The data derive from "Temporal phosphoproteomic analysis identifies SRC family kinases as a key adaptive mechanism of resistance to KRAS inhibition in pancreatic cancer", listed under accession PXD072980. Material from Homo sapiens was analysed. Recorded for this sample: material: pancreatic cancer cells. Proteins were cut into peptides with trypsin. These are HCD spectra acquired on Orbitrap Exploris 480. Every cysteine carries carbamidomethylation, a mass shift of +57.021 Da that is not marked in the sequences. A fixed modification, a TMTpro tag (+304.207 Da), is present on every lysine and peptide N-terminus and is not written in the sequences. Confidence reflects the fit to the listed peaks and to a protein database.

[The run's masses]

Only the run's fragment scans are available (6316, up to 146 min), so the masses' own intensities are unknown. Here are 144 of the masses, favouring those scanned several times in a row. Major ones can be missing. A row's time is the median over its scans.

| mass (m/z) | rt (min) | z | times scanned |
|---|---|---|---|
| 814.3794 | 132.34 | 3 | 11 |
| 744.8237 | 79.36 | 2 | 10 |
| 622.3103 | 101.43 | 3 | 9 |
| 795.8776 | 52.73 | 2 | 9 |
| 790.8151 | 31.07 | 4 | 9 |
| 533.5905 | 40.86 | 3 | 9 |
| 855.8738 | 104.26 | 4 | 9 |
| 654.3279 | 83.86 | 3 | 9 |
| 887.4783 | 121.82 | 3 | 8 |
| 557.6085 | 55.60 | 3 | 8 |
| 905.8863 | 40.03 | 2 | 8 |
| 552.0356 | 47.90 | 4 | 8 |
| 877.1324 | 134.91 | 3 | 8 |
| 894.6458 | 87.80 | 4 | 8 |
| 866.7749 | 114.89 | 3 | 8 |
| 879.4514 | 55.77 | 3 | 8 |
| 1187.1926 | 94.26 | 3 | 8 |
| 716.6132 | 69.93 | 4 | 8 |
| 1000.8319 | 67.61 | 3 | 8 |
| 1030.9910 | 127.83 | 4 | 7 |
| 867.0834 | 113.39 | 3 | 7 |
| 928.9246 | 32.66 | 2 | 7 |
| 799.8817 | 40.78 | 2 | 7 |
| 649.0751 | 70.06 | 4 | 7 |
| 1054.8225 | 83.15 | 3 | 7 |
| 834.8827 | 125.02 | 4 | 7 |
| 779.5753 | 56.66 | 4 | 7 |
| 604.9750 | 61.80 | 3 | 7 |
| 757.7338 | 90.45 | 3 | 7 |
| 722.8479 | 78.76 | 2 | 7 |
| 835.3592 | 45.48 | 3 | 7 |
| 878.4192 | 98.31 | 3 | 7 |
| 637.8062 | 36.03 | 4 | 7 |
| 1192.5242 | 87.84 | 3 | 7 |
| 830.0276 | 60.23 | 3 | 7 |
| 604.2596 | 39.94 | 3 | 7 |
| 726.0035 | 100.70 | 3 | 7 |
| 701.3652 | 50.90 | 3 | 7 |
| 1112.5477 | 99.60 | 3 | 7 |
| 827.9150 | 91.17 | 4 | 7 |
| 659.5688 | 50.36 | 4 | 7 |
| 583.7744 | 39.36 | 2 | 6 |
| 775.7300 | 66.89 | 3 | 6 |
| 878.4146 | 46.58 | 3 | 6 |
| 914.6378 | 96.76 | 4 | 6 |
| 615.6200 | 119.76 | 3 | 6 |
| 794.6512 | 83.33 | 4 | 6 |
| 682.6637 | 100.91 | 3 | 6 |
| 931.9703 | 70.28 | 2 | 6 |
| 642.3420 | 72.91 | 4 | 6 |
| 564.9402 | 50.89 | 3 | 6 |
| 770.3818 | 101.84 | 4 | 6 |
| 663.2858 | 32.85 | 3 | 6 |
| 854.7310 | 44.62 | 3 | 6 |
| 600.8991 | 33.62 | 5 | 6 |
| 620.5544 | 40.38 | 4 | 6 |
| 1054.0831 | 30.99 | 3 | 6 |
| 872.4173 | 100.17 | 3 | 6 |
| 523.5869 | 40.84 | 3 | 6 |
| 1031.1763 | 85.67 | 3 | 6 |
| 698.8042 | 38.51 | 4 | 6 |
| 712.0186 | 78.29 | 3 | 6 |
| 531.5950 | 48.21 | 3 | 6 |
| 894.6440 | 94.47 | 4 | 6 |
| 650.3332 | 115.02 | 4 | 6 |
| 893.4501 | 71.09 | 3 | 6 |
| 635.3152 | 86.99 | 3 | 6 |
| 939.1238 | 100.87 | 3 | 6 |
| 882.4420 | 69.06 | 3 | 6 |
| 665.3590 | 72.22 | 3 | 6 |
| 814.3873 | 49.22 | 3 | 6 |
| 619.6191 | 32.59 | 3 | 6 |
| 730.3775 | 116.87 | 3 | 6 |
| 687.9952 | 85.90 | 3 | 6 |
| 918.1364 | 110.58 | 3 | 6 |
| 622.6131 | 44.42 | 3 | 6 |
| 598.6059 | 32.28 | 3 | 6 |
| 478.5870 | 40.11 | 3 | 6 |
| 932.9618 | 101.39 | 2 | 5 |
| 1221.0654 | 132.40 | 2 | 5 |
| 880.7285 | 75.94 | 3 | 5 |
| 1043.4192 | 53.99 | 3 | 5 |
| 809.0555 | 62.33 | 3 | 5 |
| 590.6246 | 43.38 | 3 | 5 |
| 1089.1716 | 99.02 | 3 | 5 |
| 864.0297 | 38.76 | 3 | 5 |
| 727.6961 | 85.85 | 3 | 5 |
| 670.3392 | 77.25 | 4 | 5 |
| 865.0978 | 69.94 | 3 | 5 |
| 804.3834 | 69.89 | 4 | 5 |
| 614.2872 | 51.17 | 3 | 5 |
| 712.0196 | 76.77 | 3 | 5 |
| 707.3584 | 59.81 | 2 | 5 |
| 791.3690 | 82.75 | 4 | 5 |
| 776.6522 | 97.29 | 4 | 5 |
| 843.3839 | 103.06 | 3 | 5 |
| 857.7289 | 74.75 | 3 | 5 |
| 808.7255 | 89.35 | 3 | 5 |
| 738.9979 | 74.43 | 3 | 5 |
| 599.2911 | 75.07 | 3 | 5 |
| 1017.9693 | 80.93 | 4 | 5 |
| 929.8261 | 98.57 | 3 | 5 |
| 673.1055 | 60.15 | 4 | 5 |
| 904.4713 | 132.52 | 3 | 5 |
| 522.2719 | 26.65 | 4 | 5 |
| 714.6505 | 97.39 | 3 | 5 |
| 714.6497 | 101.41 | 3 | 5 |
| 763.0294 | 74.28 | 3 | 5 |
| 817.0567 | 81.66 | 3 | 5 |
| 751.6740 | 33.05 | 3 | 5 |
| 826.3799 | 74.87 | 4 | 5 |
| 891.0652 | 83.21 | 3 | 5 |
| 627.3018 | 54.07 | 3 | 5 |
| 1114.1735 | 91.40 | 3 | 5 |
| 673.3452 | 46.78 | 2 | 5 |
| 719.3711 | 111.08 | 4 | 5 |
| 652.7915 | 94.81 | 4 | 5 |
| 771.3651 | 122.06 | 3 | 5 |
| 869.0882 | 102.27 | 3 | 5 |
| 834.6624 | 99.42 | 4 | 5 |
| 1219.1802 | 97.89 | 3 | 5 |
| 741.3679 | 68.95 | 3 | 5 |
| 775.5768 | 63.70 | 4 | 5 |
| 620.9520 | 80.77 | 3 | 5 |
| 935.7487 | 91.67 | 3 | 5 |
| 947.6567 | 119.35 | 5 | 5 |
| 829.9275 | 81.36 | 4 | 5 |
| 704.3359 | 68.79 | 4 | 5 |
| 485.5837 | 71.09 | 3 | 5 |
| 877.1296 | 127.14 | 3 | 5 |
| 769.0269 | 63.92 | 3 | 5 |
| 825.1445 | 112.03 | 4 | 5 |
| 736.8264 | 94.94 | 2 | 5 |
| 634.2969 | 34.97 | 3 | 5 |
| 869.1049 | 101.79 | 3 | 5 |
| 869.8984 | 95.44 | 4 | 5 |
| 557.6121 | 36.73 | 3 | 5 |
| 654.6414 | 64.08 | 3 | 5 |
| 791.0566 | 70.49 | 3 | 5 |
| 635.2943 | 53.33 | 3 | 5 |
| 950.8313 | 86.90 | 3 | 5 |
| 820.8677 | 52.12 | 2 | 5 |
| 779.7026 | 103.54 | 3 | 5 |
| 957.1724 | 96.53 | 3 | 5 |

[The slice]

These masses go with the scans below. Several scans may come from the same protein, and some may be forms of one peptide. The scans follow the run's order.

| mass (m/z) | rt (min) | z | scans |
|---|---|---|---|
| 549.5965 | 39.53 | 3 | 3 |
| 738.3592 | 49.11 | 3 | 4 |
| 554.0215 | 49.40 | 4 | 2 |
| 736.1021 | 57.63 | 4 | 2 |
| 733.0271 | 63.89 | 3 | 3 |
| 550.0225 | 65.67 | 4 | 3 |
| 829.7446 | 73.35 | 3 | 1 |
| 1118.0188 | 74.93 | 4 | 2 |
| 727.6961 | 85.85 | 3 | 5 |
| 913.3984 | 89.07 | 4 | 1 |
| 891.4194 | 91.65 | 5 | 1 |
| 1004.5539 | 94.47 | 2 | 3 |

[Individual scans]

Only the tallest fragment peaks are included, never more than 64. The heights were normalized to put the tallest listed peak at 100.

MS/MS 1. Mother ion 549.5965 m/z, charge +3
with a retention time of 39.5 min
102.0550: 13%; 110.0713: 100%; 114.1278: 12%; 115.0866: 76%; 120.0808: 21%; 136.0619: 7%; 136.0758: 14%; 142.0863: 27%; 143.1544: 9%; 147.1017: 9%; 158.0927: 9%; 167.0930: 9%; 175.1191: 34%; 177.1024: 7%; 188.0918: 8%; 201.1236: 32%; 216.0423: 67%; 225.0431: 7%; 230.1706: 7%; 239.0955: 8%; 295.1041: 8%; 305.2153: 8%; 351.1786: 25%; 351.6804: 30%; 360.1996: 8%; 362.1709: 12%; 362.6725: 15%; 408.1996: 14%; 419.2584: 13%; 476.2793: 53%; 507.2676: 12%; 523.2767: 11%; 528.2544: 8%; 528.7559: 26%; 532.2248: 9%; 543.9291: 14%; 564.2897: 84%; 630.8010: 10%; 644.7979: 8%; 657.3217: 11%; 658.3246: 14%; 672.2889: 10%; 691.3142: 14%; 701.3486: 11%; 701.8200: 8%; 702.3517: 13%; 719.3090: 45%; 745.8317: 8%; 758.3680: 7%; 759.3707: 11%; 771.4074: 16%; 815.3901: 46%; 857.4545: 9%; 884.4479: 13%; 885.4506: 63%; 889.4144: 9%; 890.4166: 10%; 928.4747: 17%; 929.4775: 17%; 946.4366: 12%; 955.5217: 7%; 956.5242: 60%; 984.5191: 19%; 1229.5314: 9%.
Assigned peaks: 175.1191 = y1; 360.1996 = y3; 507.2676 = y4; 564.2897 = y5; 701.3486 = y6; 351.1786 = y6(2+); 758.3680 = y7; 815.3901 = y8; 408.1996 = y8(2+); 928.4747 = y9; 419.2584 = b1; 476.2793 = b2; 719.3090 = b3; 889.4144 = b5; 946.4366 = b6; 158.0927 = y1-NH3; 691.3142 = a3; 110.0713 = immonium H; 120.0808 = immonium F; 136.0758 = immonium Y; 216.0423 = immonium Y(ph); 305.2153 = intact tag; 890.4166 = b5 isotope; 929.4775 = y9 isotope
Assignment: NGY(ph)LGGHGFNAR (prob. 0.99)

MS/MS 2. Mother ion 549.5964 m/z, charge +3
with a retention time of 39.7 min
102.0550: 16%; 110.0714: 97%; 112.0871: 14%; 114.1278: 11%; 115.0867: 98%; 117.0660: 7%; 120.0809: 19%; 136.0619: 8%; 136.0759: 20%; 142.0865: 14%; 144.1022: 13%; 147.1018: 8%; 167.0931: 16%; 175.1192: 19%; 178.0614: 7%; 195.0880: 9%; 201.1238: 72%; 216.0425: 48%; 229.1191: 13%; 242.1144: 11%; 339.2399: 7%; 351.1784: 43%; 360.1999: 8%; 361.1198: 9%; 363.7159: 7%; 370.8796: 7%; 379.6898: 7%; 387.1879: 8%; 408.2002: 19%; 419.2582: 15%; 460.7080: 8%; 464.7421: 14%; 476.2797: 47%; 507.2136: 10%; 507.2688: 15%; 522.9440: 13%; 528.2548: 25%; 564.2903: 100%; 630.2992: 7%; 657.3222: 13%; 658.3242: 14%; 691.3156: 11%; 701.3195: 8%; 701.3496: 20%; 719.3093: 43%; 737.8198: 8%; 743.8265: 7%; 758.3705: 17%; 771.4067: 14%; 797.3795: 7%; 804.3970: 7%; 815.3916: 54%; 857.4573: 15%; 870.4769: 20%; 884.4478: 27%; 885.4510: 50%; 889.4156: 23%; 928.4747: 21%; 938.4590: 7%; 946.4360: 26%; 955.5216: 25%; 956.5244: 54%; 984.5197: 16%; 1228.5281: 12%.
The same precursor as scan 1 and at about the same time. Recurring here: scan 1's y4, y5, y6, y6(2+), y7, y8, y8(2+) and y9.
Assigned peaks: 175.1192 = y1; 360.1999 = y3; 507.2688 = y4; 564.2903 = y5; 701.3496 = y6; 351.1784 = y6(2+); 758.3705 = y7; 379.6898 = y7(2+); 815.3916 = y8; 408.2002 = y8(2+); 928.4747 = y9; 464.7421 = y9(2+); 1228.5281 = y11; 419.2582 = b1; 476.2797 = b2; 719.3093 = b3; 889.4156 = b5; 946.4360 = b6; 701.3195 = b10(2+); 691.3156 = a3; 167.0931 = internal GH-CO; 195.0880 = internal GH; 110.0714 = immonium H; 112.0871 = immonium R-NH3; 120.0809 = immonium F; 136.0759 = immonium Y; 216.0425 = immonium Y(ph)
Assignment: NGY(ph)LGGHGFNAR (prob. 0.99)

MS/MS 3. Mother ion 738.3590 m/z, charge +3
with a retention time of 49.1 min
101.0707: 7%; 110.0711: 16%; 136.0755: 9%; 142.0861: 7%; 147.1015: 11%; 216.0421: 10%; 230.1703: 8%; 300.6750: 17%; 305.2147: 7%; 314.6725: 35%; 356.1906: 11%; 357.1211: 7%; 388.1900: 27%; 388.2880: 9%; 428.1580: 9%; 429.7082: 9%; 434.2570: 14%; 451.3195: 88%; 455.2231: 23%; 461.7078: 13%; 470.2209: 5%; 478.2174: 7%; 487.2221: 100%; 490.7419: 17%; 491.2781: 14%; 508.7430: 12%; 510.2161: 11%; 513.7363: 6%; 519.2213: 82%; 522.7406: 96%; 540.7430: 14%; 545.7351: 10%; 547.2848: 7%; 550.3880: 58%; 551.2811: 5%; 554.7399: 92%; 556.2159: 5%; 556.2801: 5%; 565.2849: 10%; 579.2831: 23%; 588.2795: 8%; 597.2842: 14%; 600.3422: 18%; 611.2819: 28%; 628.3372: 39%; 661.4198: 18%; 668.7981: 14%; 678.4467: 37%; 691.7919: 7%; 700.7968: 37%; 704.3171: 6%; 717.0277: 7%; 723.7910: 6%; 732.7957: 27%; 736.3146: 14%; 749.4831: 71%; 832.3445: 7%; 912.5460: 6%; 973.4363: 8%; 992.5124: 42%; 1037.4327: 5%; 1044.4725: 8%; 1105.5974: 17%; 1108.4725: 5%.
Assigned peaks: 451.3195 = y1; 550.3880 = y2; 678.4467 = y3; 749.4831 = y4; 992.5124 = y5; 1105.5974 = y6; 434.2570 = b1; 491.2781 = b2; 628.3372 = b3; 314.6725 = b3(2+); 388.1900 = b4(2+); 461.7078 = b5(2+); 1037.4327 = b6; 519.2213 = b6(2+); 1108.4725 = b7; 554.7399 = b7(2+); 611.2819 = b8(2+); 732.7957 = b9(2+); 832.3445 = b11(2+); 661.4198 = y3-NH3; 973.4363 = b6-CH4SO; 510.2161 = b6-H2O(2+); 1044.4725 = b7-CH4SO; 545.7351 = b7-H2O(2+); 723.7910 = b9-H2O(2+); 600.3422 = a3; 717.0277 = parent-CH4SO(3+); 357.1211 = internal LY(ph); 428.1580 = internal ALY(ph); 556.2159 = internal LY(ph)AQ; 101.0707 = immonium Q; 110.0711 = immonium H; 136.0755 = immonium Y; 216.0421 = immonium Y(ph); 305.2147 = intact tag
Assignment: EGHM(ox)M(ox)DALY(ph)AQVK (prob. 0.99)

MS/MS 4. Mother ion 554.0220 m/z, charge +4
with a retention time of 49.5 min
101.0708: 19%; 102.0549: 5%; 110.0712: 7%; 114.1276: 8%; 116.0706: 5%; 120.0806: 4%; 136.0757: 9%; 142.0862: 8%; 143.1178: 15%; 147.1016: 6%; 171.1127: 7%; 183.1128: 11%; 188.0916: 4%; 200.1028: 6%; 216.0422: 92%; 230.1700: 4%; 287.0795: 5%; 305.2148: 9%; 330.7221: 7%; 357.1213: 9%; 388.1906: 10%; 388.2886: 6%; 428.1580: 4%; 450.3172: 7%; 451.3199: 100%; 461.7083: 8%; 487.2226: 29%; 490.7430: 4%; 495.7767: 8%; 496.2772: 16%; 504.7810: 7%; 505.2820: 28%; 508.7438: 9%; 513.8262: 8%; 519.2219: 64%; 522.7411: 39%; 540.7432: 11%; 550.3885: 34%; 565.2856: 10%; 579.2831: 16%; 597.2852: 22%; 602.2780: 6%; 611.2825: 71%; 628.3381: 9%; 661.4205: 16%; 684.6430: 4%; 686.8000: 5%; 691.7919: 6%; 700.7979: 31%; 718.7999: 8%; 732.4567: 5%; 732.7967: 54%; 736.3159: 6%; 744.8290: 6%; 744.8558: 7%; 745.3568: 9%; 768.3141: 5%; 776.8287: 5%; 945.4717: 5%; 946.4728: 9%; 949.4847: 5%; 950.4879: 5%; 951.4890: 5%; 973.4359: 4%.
Same neutral mass as scan 3, at another charge and at about the same time. Shared peaks include that scan's b3, b4(2+), b5(2+), b6(2+), b8(2+), b9(2+), y1 and y2.
Assigned peaks: 451.3199 = y1; 550.3885 = y2; 628.3381 = b3; 388.1906 = b4(2+); 461.7083 = b5(2+); 519.2219 = b6(2+); 611.2825 = b8(2+); 732.7967 = b9(2+); 768.3141 = b10(2+); 661.4205 = y3-NH3; 732.4567 = y4-NH3; 973.4359 = b6-CH4SO; 602.2780 = b8-H2O(2+); 200.1028 = internal AQ; 357.1213 = internal LY(ph); 428.1580 = internal ALY(ph); 101.0708 = immonium Q; 102.0549 = immonium E; 110.0712 = immonium H; 136.0757 = immonium Y; 216.0422 = immonium Y(ph); 305.2148 = intact tag
Assignment: EGHM(ox)M(ox)DALY(ph)AQVK (prob. 0.99)

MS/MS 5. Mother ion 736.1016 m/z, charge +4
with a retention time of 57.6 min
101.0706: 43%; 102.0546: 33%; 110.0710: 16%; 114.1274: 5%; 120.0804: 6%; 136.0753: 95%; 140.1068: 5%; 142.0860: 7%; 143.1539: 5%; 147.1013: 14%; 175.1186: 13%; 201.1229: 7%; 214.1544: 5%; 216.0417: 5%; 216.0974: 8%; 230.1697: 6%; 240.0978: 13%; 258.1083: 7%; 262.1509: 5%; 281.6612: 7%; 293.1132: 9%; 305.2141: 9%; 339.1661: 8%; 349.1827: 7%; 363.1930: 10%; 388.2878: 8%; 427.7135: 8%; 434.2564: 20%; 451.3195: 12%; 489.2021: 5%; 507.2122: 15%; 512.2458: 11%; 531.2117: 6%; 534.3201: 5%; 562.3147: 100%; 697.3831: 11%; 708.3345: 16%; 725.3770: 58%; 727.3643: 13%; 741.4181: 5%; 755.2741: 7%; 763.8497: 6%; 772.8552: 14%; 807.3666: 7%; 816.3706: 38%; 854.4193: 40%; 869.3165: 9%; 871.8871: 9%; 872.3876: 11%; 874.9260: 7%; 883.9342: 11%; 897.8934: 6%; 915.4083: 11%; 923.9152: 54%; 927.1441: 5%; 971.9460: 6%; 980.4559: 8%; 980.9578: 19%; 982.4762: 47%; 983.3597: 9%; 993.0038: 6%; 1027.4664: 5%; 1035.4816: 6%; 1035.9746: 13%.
Assigned peaks: 175.1186 = y1; 262.1509 = y2; 349.1827 = y3; 512.2458 = y4; 755.2741 = y5; 869.3165 = y6; 983.3597 = y7; 708.3345 = y8(2+); 772.8552 = y9(2+); 816.3706 = y10(2+); 923.9152 = y12(2+); 980.4559 = y13(2+); 434.2564 = b1; 562.3147 = b2; 725.3770 = b3; 854.4193 = b4; 982.4762 = b5; 763.8497 = y9-H2O(2+); 807.3666 = y10-H2O(2+); 871.8871 = y11-NH3(2+); 915.4083 = y12-NH3(2+); 971.9460 = y13-NH3(2+); 1035.4816 = y14-H2O(2+); 1035.9746 = y14-NH3(2+); 534.3201 = a2; 697.3831 = a3; 201.1229 = internal LS; 216.0974 = internal SQ; 240.0978 = internal EQ-H2O; 258.1083 = internal EQ; 293.1132 = internal YE; 101.0706 = immonium Q; 102.0546 = immonium E; 136.0753 = immonium Y; 216.0417 = immonium Y(ph); 305.2141 = intact tag; 872.3876 = y11-NH3(2+) isotope
Assignment: EQYEQLSQSEKNNY(ph)YSSR (prob. 0.90) / EQYEQLSQSEKNNYY(ph)SSR (prob. 0.10)

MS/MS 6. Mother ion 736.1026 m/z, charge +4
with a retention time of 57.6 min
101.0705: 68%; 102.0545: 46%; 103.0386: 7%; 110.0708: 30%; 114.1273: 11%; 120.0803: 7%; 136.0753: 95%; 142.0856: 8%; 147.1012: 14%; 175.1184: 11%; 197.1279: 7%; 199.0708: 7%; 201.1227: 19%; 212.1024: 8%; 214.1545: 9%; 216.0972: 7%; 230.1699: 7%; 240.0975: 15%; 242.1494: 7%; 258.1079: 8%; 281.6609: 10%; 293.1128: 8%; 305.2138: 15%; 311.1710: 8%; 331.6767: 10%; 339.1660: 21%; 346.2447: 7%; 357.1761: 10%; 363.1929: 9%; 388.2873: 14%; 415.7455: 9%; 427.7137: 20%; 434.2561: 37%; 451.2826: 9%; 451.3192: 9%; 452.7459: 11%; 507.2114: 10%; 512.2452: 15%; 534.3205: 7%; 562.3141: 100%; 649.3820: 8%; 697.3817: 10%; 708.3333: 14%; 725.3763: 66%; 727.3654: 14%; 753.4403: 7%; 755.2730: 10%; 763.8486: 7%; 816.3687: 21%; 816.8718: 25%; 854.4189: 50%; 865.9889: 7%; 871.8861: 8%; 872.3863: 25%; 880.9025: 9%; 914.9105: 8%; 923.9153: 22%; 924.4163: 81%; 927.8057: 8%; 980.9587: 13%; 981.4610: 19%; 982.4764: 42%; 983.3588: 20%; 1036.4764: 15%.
The same precursor as scan 5 and at about the same time. The peaks in common include that scan's b5, y1, y4, y5, y7, y8(2+), y10(2+) and y12(2+).
Assigned peaks: 175.1184 = y1; 512.2452 = y4; 755.2730 = y5; 983.3588 = y7; 708.3333 = y8(2+); 816.3687 = y10(2+); 923.9153 = y12(2+); 434.2561 = b1; 562.3141 = b2; 725.3763 = b3; 854.4189 = b4; 982.4764 = b5; 763.8486 = y9-H2O(2+); 871.8861 = y11-NH3(2+); 914.9105 = y12-H2O(2+); 534.3205 = a2; 697.3817 = a3; 201.1227 = internal LS; 214.1545 = internal QL-CO; 216.0972 = internal SQ; 240.0975 = internal EQ-H2O; 242.1494 = internal QL; 258.1079 = internal EQ; 293.1128 = internal YE; 649.3820 = internal SEK; 101.0705 = immonium Q; 102.0545 = immonium E; 136.0753 = immonium Y; 305.2138 = intact tag; 816.8718 = y10(2+) isotope
Assignment: EQYEQLSQSEKNNY(ph)YSSR (prob. 0.98)

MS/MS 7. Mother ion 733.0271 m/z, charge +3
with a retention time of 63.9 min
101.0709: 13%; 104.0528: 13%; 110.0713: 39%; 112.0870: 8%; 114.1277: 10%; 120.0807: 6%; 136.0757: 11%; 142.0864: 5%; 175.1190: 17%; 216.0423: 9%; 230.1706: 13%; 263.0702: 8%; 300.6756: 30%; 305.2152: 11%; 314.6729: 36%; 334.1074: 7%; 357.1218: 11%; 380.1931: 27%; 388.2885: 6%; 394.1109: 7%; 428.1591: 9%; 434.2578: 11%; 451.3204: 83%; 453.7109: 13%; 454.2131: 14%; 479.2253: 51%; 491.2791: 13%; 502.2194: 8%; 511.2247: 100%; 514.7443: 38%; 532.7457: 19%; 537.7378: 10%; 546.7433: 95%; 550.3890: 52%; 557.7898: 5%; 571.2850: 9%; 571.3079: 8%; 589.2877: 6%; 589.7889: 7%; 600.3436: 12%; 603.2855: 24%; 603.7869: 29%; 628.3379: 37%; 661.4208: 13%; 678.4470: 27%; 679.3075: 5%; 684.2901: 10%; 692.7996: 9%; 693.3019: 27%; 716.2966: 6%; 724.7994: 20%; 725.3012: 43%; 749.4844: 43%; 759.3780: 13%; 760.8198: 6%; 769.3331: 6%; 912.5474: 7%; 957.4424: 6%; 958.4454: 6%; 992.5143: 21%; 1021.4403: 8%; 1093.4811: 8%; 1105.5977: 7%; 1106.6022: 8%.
Compared with scan 3, this peptide measures about 16.00 Da lighter. Shared peaks include that scan's b3, b3(2+), y1, y2, y3, y4, y5 and y6. Moved by the same mass, divided by the ion's charge: scan 3's b4(2+) to 380.1931, b5(2+) to 453.7109, b6 to 1021.4403, b6(2+) to 511.2247, b7(2+) to 546.7433.
Assigned peaks: 451.3204 = y1; 550.3890 = y2; 678.4470 = y3; 749.4844 = y4; 992.5143 = y5; 1105.5977 = y6; 434.2578 = b1; 491.2791 = b2; 628.3379 = b3; 314.6729 = b3(2+); 759.3780 = b4; 380.1931 = b4(2+); 453.7109 = b5(2+); 1021.4403 = b6; 511.2247 = b6(2+); 546.7433 = b7(2+); 603.2855 = b8(2+); 724.7994 = b9(2+); 661.4208 = y3-NH3; 957.4424 = b6-CH4SO; 502.2194 = b6-H2O(2+); 537.7378 = b7-H2O(2+); 600.3436 = a3; 263.0702 = internal M(ox)D; 334.1074 = internal M(ox)DA; 357.1218 = internal LY(ph); 394.1109 = internal MM(ox)D; 428.1591 = internal ALY(ph); 101.0709 = immonium Q; 104.0528 = immonium M; 110.0713 = immonium H; 136.0757 = immonium Y; 216.0423 = immonium Y(ph); 305.2152 = intact tag; 454.2131 = b5(2+) isotope; 603.7869 = b8(2+) isotope; 958.4454 = b6-CH4SO isotope; 1106.6022 = y6 isotope
Assignment: EGHMM(ox)DALY(ph)AQVK (prob. 0.99)

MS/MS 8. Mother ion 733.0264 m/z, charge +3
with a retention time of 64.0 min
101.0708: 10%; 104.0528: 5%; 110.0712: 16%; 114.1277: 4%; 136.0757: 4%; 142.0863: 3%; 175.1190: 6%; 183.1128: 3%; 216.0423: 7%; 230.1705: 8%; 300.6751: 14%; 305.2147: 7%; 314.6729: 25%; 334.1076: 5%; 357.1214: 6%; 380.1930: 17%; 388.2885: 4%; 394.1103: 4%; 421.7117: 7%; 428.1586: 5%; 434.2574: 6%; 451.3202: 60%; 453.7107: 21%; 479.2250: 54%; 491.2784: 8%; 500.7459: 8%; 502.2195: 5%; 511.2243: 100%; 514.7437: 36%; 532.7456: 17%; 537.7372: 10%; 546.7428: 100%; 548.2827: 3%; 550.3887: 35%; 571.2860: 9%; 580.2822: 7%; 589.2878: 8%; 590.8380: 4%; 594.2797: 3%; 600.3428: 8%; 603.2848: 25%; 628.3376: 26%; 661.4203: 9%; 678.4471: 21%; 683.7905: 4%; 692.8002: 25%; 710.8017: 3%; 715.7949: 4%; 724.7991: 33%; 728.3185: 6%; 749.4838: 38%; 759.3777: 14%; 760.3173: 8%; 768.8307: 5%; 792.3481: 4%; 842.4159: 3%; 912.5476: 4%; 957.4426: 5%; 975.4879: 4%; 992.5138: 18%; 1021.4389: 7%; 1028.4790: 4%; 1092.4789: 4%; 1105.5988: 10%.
Same precursor as scan 7 and at about the same time. The peaks in common include scan 7's b8(2+), b9(2+), y1, y2, y3, y4, y5 and y6.
Assigned peaks: 451.3202 = y1; 550.3887 = y2; 678.4471 = y3; 749.4838 = y4; 992.5138 = y5; 1105.5988 = y6; 434.2574 = b1; 491.2784 = b2; 628.3376 = b3; 314.6729 = b3(2+); 759.3777 = b4; 380.1930 = b4(2+); 453.7107 = b5(2+); 1021.4389 = b6; 511.2243 = b6(2+); 1092.4789 = b7; 546.7428 = b7(2+); 603.2848 = b8(2+); 724.7991 = b9(2+); 760.3173 = b10(2+); 661.4203 = y3-NH3; 975.4879 = y5-NH3; 842.4159 = b5-CH4SO; 957.4426 = b6-CH4SO; 502.2195 = b6-H2O(2+); 1028.4790 = b7-CH4SO; 537.7372 = b7-H2O(2+); 594.2797 = b8-H2O(2+); 715.7949 = b9-H2O(2+); 600.3428 = a3; 334.1076 = internal M(ox)DA; 357.1214 = internal LY(ph); 394.1103 = internal MM(ox)D; 428.1586 = internal ALY(ph); 101.0708 = immonium Q; 104.0528 = immonium M; 110.0712 = immonium H; 136.0757 = immonium Y; 216.0423 = immonium Y(ph); 305.2147 = intact tag
Assignment: EGHMM(ox)DALY(ph)AQVK (prob. 0.99)

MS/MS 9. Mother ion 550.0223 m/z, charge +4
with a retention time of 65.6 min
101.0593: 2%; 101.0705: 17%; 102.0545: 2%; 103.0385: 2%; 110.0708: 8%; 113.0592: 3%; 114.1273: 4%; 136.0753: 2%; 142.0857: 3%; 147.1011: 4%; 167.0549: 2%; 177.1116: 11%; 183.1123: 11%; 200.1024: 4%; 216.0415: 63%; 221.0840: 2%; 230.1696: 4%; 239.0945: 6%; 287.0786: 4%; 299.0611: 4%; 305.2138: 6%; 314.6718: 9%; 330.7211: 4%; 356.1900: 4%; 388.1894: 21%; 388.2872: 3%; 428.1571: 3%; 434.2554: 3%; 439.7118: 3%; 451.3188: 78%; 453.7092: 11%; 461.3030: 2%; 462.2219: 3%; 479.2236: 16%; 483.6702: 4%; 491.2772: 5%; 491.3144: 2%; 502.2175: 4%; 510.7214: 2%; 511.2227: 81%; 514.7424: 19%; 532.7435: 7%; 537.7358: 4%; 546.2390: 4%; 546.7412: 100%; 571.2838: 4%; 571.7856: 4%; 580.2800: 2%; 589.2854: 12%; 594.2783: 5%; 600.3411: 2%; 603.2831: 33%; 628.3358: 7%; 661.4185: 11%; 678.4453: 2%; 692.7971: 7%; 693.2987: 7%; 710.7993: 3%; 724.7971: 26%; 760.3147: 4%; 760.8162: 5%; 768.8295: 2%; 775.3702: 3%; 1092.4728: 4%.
Same neutral mass as scan 7, at another charge, but 2 min later. A modification may sit on another residue here, which would move the fragments between the two sites. Shared peaks include that scan's b3(2+), b5(2+), b6(2+), b7(2+), b8(2+), b9(2+), y1 and y3.
Assigned peaks: 451.3188 = y1; 678.4453 = y3; 434.2554 = b1; 491.2772 = b2; 628.3358 = b3; 314.6718 = b3(2+); 775.3702 = b4; 388.1894 = b4(2+); 453.7092 = b5(2+); 511.2227 = b6(2+); 1092.4728 = b7; 546.7412 = b7(2+); 603.2831 = b8(2+); 724.7971 = b9(2+); 760.3147 = b10(2+); 661.4185 = y3-NH3; 502.2175 = b6-H2O(2+); 537.7358 = b7-H2O(2+); 594.2783 = b8-H2O(2+); 600.3411 = a3; 200.1024 = internal AQ; 428.1571 = internal ALY(ph); 101.0705 = immonium Q; 102.0545 = immonium E; 110.0708 = immonium H; 136.0753 = immonium Y; 216.0415 = immonium Y(ph); 305.2138 = intact tag; 760.8162 = b10(2+) isotope
Assignment: EGHM(ox)MDALY(ph)AQVK (prob. 0.99)

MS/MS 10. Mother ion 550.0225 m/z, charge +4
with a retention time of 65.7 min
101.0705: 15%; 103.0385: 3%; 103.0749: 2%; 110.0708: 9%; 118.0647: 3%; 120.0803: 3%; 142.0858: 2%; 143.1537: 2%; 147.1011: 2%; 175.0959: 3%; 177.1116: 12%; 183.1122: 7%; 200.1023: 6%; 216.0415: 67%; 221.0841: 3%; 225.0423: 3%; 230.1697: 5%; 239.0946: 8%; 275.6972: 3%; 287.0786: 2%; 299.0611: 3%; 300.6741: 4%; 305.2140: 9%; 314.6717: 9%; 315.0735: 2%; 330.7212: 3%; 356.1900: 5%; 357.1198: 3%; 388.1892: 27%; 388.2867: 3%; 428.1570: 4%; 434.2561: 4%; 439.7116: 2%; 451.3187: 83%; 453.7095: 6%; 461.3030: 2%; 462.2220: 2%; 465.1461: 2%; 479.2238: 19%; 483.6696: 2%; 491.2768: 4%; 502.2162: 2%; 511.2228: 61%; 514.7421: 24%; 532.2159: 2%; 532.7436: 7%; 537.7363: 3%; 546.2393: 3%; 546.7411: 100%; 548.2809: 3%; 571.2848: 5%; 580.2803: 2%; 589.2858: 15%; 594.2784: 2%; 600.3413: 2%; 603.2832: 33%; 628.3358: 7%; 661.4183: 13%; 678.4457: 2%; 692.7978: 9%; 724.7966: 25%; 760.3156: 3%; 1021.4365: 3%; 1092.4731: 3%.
The same precursor as scan 9 and at about the same time. The peaks in common include that scan's b6(2+), b7, b7(2+), b8(2+), b9(2+), b10(2+), y1 and y3.
Assigned peaks: 451.3187 = y1; 275.6972 = y2(2+); 678.4457 = y3; 434.2561 = b1; 491.2768 = b2; 628.3358 = b3; 314.6717 = b3(2+); 388.1892 = b4(2+); 453.7095 = b5(2+); 1021.4365 = b6; 511.2228 = b6(2+); 1092.4731 = b7; 546.7411 = b7(2+); 603.2832 = b8(2+); 724.7966 = b9(2+); 760.3156 = b10(2+); 661.4183 = y3-NH3; 502.2162 = b6-H2O(2+); 537.7363 = b7-H2O(2+); 594.2784 = b8-H2O(2+); 600.3413 = a3; 200.1023 = internal AQ; 287.0786 = internal Y(ph)A-CO; 315.0735 = internal Y(ph)A; 357.1198 = internal LY(ph); 428.1570 = internal ALY(ph); 465.1461 = internal M(ox)MDA; 101.0705 = immonium Q; 110.0708 = immonium H; 216.0415 = immonium Y(ph); 305.2140 = intact tag
Assignment: EGHM(ox)MDALY(ph)AQVK (prob. 0.95)

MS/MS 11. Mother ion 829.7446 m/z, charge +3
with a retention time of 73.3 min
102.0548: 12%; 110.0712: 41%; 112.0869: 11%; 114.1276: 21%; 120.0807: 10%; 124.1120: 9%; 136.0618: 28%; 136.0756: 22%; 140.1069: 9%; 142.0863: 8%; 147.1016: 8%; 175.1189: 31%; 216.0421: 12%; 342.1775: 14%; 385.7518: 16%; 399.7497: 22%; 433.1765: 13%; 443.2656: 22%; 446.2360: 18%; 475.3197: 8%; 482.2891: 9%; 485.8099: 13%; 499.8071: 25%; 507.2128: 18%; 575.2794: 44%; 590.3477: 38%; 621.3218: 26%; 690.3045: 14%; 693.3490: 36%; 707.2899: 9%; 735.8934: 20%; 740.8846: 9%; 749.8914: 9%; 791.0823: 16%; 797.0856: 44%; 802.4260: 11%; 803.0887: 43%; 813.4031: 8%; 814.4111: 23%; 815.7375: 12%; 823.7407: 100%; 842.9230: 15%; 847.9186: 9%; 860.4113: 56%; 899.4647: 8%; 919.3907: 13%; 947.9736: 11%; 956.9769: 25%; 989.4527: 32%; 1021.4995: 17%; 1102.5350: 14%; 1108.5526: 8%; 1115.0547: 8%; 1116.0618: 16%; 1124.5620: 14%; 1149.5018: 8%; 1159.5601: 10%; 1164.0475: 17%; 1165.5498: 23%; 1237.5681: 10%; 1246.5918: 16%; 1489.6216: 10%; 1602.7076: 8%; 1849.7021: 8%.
Assigned peaks: 175.1189 = y1; 446.2360 = y4; 575.2794 = y5; 690.3045 = y6; 860.4113 = y8; 989.4527 = y9; 1102.5350 = y10; 1159.5601 = y11; 1246.5918 = y12; 1489.6216 = y13; 1602.7076 = y14; 399.7497 = b4(2+); 443.2656 = b5(2+); 499.8071 = b6(2+); 621.3218 = b7(2+); 693.3490 = b9(2+); 749.8914 = b10(2+); 814.4111 = b11(2+); 842.9230 = b12(2+); 899.4647 = b13(2+); 956.9769 = b14(2+); 1021.4995 = b15(2+); 342.1775 = y3-NH3; 740.8846 = b10-H2O(2+); 947.9736 = b14-H2O(2+); 797.0856 = parent-H3PO4(3+); 823.7407 = parent-H2O(3+); 102.0548 = immonium E; 110.0712 = immonium H; 112.0869 = immonium R-NH3; 136.0756 = immonium Y; 216.0421 = immonium Y(ph)
Assignment: RISHSLY(ph)SGIEGLDESPSR (prob. 0.99)

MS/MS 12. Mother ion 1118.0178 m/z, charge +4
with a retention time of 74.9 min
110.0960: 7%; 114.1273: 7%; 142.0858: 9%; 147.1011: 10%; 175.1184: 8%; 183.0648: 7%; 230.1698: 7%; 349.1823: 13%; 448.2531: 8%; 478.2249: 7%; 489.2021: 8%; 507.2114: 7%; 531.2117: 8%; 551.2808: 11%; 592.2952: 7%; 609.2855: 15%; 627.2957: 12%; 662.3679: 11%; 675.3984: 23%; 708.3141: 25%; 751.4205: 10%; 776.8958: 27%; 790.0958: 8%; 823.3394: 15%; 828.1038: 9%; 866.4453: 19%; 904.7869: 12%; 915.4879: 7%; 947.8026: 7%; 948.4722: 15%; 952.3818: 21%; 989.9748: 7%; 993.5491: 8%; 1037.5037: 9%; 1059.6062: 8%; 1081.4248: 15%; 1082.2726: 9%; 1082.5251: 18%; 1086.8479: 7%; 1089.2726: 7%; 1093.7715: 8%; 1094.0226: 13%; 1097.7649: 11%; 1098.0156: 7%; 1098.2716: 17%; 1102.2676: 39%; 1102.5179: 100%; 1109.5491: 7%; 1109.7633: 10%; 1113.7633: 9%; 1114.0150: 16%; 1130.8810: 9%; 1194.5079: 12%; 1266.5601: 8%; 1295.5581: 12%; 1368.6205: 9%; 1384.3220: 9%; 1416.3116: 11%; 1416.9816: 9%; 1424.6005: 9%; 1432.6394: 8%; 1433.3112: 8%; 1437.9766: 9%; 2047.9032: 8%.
Assigned peaks: 175.1184 = y1; 349.1823 = y3; 478.2249 = y4; 708.3141 = y6; 823.3394 = y7; 952.3818 = y8; 1081.4248 = y9; 1194.5079 = y10; 1295.5581 = y11; 1424.6005 = y12; 675.3984 = b4; 776.8958 = b8(2+); 662.3679 = b9(3+); 751.4205 = b12(3+); 828.1038 = b14(3+); 866.4453 = b15(3+); 904.7869 = b16(3+); 947.8026 = b17(3+); 1113.7633 = parent-NH3(4+); 1114.0150 = parent-NH3(4+) isotope
Assignment: AAIDKSY(ph)DKPAVDDDDEGM(ox)ETLEEDTEESSR (prob. 0.90) / AAIDKS(ph)YDKPAVDDDDEGM(ox)ETLEEDTEESSR (prob. 0.10)

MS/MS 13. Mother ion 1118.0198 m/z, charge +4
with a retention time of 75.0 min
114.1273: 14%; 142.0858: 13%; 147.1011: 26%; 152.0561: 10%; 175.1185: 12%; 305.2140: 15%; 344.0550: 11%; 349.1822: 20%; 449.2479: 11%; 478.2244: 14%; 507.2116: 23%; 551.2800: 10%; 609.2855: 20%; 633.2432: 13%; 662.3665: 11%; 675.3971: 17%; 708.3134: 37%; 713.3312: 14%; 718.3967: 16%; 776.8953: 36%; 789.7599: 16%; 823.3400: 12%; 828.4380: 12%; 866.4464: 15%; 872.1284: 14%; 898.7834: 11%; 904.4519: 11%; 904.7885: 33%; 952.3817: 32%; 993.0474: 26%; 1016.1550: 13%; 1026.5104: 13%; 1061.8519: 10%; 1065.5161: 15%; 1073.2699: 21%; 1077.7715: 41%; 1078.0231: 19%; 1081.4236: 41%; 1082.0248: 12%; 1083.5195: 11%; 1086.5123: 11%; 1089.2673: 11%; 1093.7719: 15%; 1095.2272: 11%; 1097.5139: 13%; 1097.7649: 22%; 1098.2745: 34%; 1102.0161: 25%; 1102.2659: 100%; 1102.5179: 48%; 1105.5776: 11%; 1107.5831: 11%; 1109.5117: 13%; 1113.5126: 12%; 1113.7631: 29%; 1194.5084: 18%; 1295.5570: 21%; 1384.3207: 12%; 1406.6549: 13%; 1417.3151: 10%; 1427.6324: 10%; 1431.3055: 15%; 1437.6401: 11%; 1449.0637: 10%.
The same precursor as scan 12 and at about the same time. The peaks in common include scan 12's y3, y4, y6, y7, y8, y9, y10 and y11.
Assigned peaks: 175.1185 = y1; 349.1822 = y3; 478.2244 = y4; 708.3134 = y6; 823.3400 = y7; 952.3817 = y8; 1081.4236 = y9; 1194.5084 = y10; 1295.5570 = y11; 675.3971 = b4; 776.8953 = b8(2+); 993.0474 = b9(2+); 662.3665 = b9(3+); 718.3967 = b11(3+); 789.7599 = b13(3+); 866.4464 = b15(3+); 904.7885 = b16(3+); 1102.0161 = parent-CH4SO(4+); 1113.5126 = parent-H2O(4+); 1113.7631 = parent-NH3(4+); 305.2140 = intact tag; 1102.2659 = parent-CH4SO(4+) isotope; 1102.5179 = parent-CH4SO(4+) 2nd isotope
Assignment: AAIDKSY(ph)DKPAVDDDDEGM(ox)ETLEEDTEESSR (prob. 0.90) / AAIDKS(ph)YDKPAVDDDDEGM(ox)ETLEEDTEESSR (prob. 0.05)

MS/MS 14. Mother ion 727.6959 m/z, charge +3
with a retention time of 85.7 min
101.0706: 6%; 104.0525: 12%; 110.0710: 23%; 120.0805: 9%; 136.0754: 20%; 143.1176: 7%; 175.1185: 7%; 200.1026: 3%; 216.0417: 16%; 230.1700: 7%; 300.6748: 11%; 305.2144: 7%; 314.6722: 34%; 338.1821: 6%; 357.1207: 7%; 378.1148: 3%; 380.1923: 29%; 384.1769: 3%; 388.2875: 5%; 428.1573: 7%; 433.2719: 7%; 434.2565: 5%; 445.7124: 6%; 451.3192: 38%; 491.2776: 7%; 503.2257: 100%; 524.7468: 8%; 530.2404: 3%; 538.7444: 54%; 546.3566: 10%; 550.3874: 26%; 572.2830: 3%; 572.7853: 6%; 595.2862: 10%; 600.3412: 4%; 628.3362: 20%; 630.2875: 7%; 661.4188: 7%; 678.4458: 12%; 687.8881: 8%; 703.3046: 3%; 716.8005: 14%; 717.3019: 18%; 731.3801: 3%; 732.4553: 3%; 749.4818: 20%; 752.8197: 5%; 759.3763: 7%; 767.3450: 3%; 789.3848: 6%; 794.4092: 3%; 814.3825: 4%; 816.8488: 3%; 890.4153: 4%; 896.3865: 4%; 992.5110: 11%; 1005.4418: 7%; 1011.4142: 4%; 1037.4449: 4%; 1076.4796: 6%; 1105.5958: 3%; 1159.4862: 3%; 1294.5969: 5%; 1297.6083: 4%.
Against scan 8, this peptide measures about 15.99 Da lighter. The peaks in common include scan 8's b4, b4(2+), y1, y2, y3, y4, y5 and y6. Shifted by that mass, divided by the ion's charge: that scan's b5(2+) to 445.7124, b6 to 1005.4418, b6(2+) to 503.2257, b7 to 1076.4796, b7(2+) to 538.7444.
Assigned peaks: 451.3192 = y1; 550.3874 = y2; 678.4458 = y3; 749.4818 = y4; 992.5110 = y5; 1105.5958 = y6; 434.2565 = b1; 491.2776 = b2; 628.3362 = b3; 314.6722 = b3(2+); 759.3763 = b4; 380.1923 = b4(2+); 890.4153 = b5; 445.7124 = b5(2+); 1005.4418 = b6; 503.2257 = b6(2+); 1076.4796 = b7; 538.7444 = b7(2+); 595.2862 = b8(2+); 716.8005 = b9(2+); 661.4188 = y3-NH3; 732.4553 = y4-NH3; 600.3412 = a3; 731.3801 = a4; 200.1026 = internal AQ; 357.1207 = internal LY(ph); 378.1148 = internal MMD; 428.1573 = internal ALY(ph); 101.0706 = immonium Q; 104.0525 = immonium M; 110.0710 = immonium H; 136.0754 = immonium Y; 216.0417 = immonium Y(ph); 305.2144 = intact tag; 717.3019 = b9(2+) isotope
Assignment: EGHMMDALY(ph)AQVK (prob. 0.99)

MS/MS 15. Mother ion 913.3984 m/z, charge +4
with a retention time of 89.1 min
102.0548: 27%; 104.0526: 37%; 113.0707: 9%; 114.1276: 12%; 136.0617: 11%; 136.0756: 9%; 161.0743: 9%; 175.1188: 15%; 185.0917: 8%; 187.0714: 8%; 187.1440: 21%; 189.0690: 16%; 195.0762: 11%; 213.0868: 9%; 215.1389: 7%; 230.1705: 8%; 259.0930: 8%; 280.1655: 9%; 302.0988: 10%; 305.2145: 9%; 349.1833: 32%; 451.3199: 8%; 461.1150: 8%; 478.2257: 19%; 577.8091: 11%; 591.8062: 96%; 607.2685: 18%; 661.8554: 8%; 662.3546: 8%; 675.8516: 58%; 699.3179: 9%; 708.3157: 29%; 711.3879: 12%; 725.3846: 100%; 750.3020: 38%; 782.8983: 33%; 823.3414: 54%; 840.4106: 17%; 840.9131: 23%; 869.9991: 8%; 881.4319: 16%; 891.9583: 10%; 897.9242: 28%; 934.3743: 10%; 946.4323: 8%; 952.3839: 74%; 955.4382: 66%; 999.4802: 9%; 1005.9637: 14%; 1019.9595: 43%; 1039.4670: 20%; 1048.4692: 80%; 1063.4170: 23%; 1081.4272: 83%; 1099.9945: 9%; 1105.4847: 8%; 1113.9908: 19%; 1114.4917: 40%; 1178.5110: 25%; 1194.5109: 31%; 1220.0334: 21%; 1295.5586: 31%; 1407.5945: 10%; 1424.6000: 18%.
Relative to scan 12, this peptide measures about 818.48 Da lighter. Shared peaks include that scan's y4, y6, y7, y8, y9, y10, y11 and y12.
Assigned peaks: 175.1188 = y1; 349.1833 = y3; 478.2257 = y4; 607.2685 = y5; 708.3157 = y6; 823.3414 = y7; 952.3839 = y8; 1081.4272 = y9; 1194.5109 = y10; 1295.5586 = y11; 1424.6000 = y12; 750.3020 = b3; 591.8062 = b4(2+); 675.8516 = b6(2+); 725.3846 = b7(2+); 782.8983 = b8(2+); 840.4106 = b9(2+); 897.9242 = b10(2+); 955.4382 = b11(2+); 1019.9595 = b12(2+); 1048.4692 = b13(2+); 1113.9908 = b14(2+); 1178.5110 = b15(2+); 934.3743 = y8-H2O; 1063.4170 = y9-H2O; 946.4323 = b11-H2O(2+); 1039.4670 = b13-H2O(2+); 1105.4847 = b14-NH3(2+); 1220.0334 = b16-H2O(2+); 161.0743 = internal GM-CO; 187.0714 = internal EG; 187.1440 = internal TL-CO; 189.0690 = internal GM; 215.1389 = internal TL; 259.0930 = internal EE; 302.0988 = internal DEG; 461.1150 = internal DDDD; 102.0548 = immonium E; 104.0526 = immonium M; 136.0756 = immonium Y; 305.2145 = intact tag; 840.9131 = b9(2+) isotope; 1114.4917 = b14(2+) isotope
Assignment: SY(ph)DKPAVDDDDEGMETLEEDTEESSR (prob. 0.99)

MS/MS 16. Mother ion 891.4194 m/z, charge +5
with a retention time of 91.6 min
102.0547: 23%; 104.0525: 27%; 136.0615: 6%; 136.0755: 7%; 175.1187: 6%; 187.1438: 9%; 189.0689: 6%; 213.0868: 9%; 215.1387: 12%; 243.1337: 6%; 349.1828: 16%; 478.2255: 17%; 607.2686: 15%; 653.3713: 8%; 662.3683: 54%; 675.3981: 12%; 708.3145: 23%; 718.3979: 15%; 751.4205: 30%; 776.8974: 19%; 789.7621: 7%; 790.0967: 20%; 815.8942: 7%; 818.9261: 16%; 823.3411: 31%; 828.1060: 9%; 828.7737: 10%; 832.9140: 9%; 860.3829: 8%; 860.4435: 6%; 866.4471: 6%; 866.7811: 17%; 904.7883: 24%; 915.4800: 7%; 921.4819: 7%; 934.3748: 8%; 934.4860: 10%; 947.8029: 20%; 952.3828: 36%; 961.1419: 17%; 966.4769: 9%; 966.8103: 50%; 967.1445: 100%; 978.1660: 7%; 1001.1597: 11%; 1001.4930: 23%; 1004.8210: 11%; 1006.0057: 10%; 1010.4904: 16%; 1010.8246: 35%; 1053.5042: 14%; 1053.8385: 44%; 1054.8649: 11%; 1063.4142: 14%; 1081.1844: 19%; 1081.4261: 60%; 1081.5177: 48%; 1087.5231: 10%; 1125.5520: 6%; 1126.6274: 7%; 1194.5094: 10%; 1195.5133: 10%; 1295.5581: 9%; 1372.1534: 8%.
Relative to scan 12, this peptide measures about 15.98 Da lighter. The peaks in common include that scan's y3, y4, y6, y7, y8, y9, y10 and y11.
Assigned peaks: 175.1187 = y1; 349.1828 = y3; 478.2255 = y4; 607.2686 = y5; 708.3145 = y6; 823.3411 = y7; 952.3828 = y8; 1081.4261 = y9; 1194.5094 = y10; 1295.5581 = y11; 675.3981 = b4; 776.8974 = b8(2+); 662.3683 = b9(3+); 718.3979 = b11(3+); 1126.6274 = b12(2+); 751.4205 = b12(3+); 789.7621 = b13(3+); 828.1060 = b14(3+); 866.4471 = b15(3+); 904.7883 = b16(3+); 947.8029 = b17(3+); 966.8103 = b18(3+); 1010.4904 = b19(3+); 1053.5042 = b20(3+); 934.3748 = y8-H2O; 1063.4142 = y9-H2O; 187.1438 = internal TL-CO; 189.0689 = internal GM; 215.1387 = internal TL; 243.1337 = internal LE; 102.0547 = immonium E; 104.0525 = immonium M; 136.0755 = immonium Y; 866.7811 = b15(3+) isotope; 967.1445 = b18(3+) isotope; 1010.8246 = b19(3+) isotope; 1053.8385 = b20(3+) isotope; 1195.5133 = y10 isotope
Assignment: AAIDKSY(ph)DKPAVDDDDEGMETLEEDTEESSR (prob. 0.90) / AAIDKS(ph)YDKPAVDDDDEGMETLEEDTEESSR (prob. 0.10)

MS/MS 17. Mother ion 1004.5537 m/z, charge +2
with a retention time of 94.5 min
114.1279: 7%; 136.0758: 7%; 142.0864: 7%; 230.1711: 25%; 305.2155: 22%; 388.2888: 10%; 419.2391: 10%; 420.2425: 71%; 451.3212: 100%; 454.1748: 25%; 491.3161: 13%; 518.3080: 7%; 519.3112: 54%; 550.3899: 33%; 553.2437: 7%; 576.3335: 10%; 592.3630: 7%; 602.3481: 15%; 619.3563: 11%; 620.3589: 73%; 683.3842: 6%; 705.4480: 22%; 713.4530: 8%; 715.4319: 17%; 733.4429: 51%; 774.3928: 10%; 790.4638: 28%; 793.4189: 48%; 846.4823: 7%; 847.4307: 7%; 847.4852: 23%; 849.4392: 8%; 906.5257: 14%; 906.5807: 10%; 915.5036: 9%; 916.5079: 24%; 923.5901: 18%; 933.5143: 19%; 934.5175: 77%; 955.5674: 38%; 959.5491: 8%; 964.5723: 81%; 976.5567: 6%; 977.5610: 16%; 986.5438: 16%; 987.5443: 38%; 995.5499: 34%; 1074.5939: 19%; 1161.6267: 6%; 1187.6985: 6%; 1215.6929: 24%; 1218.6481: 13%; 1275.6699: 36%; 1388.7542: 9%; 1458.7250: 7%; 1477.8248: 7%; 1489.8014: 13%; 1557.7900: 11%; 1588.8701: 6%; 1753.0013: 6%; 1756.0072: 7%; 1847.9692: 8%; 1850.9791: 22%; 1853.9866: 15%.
Assigned peaks: 451.3212 = y1; 550.3899 = y2; 793.4189 = y3; 1074.5939 = y6; 1161.6267 = y7; 1218.6481 = y8; 1275.6699 = y9; 1388.7542 = y10; 1489.8014 = y11; 1588.8701 = y12; 420.2425 = b1; 519.3112 = b2; 620.3589 = b3; 733.4429 = b4; 790.4638 = b5; 847.4852 = b6; 934.5175 = b7; 1215.6929 = b10; 1458.7250 = b11; 1557.7900 = b12; 602.3481 = b3-H2O; 715.4319 = b4-H2O; 916.5079 = b7-H2O; 987.5443 = b8-H2O; 491.3161 = a2; 592.3630 = a3; 705.4480 = a4; 906.5257 = a7; 1187.6985 = a10; 955.5674 = parent-H3PO4(2+); 995.5499 = parent-H2O(2+); 454.1748 = internal PIY(ph); 553.2437 = internal PIY(ph)V; 136.0758 = immonium Y; 305.2155 = intact tag
Assignment: DVTIGGSAPIY(ph)VK (prob. 0.99)

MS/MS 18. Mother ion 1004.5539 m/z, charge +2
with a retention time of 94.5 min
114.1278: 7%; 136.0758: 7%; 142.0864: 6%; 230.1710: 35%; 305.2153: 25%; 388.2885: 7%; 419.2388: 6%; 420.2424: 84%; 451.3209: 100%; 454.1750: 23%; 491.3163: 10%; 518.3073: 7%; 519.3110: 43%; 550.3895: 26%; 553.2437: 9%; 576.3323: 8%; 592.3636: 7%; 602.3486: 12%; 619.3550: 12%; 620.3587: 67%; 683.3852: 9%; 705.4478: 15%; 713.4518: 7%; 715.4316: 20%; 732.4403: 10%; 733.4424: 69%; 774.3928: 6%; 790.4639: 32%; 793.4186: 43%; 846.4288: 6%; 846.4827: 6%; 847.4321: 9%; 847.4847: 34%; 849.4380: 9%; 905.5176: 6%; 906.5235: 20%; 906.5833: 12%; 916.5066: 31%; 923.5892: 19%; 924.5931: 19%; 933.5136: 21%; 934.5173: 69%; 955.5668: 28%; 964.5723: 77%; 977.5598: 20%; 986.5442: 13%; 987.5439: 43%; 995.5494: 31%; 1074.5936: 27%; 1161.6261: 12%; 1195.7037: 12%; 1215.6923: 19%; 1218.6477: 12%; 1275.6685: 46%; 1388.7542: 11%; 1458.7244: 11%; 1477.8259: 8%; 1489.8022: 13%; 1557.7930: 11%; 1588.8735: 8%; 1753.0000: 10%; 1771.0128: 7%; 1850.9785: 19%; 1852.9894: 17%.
The same precursor as scan 17 and at about the same time. Shared peaks include scan 17's y3, y6, y7, y8, y9, y10, y11 and y12.
Assigned peaks: 451.3209 = y1; 550.3895 = y2; 793.4186 = y3; 1074.5936 = y6; 1161.6261 = y7; 1218.6477 = y8; 1275.6685 = y9; 1388.7542 = y10; 1489.8022 = y11; 1588.8735 = y12; 420.2424 = b1; 519.3110 = b2; 620.3587 = b3; 733.4424 = b4; 790.4639 = b5; 847.4847 = b6; 934.5173 = b7; 1215.6923 = b10; 1458.7244 = b11; 1557.7930 = b12; 602.3486 = b3-H2O; 715.4316 = b4-H2O; 916.5066 = b7-H2O; 987.5439 = b8-H2O; 491.3163 = a2; 592.3636 = a3; 705.4478 = a4; 906.5235 = a7; 955.5668 = parent-H3PO4(2+); 995.5494 = parent-H2O(2+); 454.1750 = internal PIY(ph); 553.2437 = internal PIY(ph)V; 136.0758 = immonium Y; 305.2153 = intact tag
Assignment: DVTIGGSAPIY(ph)VK (prob. 0.99)

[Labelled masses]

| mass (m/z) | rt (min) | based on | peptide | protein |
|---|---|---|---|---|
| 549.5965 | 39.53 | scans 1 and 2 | NGY(ph)LGGHGFNAR | PARD3 |
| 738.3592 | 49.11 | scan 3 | EGHM(ox)M(ox)DALY(ph)AQVK | PARD3 |
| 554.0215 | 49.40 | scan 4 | EGHM(ox)M(ox)DALY(ph)AQVK | PARD3 |
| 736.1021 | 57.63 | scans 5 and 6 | EQYEQLSQSEKNNY(ph)YSSR | PARD3 |
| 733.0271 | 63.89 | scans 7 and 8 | EGHMM(ox)DALY(ph)AQVK | PARD3 |
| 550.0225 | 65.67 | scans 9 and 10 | EGHM(ox)MDALY(ph)AQVK | PARD3 |
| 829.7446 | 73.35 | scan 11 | RISHSLY(ph)SGIEGLDESPSR | PARD3 |
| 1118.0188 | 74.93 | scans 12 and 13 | AAIDKSY(ph)DKPAVDDDDEGM(ox)ETLEEDTEESSR (site uncertain) | PARD3 |
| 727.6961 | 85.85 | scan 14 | EGHMMDALY(ph)AQVK | PARD3 |
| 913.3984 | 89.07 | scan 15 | SY(ph)DKPAVDDDDEGMETLEEDTEESSR | PARD3 |
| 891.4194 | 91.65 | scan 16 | AAIDKSY(ph)DKPAVDDDDEGMETLEEDTEESSR (site uncertain) | PARD3 |
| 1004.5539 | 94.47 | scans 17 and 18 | DVTIGGSAPIY(ph)VK | PARD3 |

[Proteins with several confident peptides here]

- Scans 1, 2, 3, 4, 5, 6, 7, 8, 9, 10, 11, 12, 13, 14, 15, 16, 17 and 18: 7 peptides of Partitioning defective 3 homolog (PARD3, Q8TEW0). These scans cover residues 364-381, 479-491, 713-731, 927-957, 1119-1131 and 1267-1278 of its 1356 residues.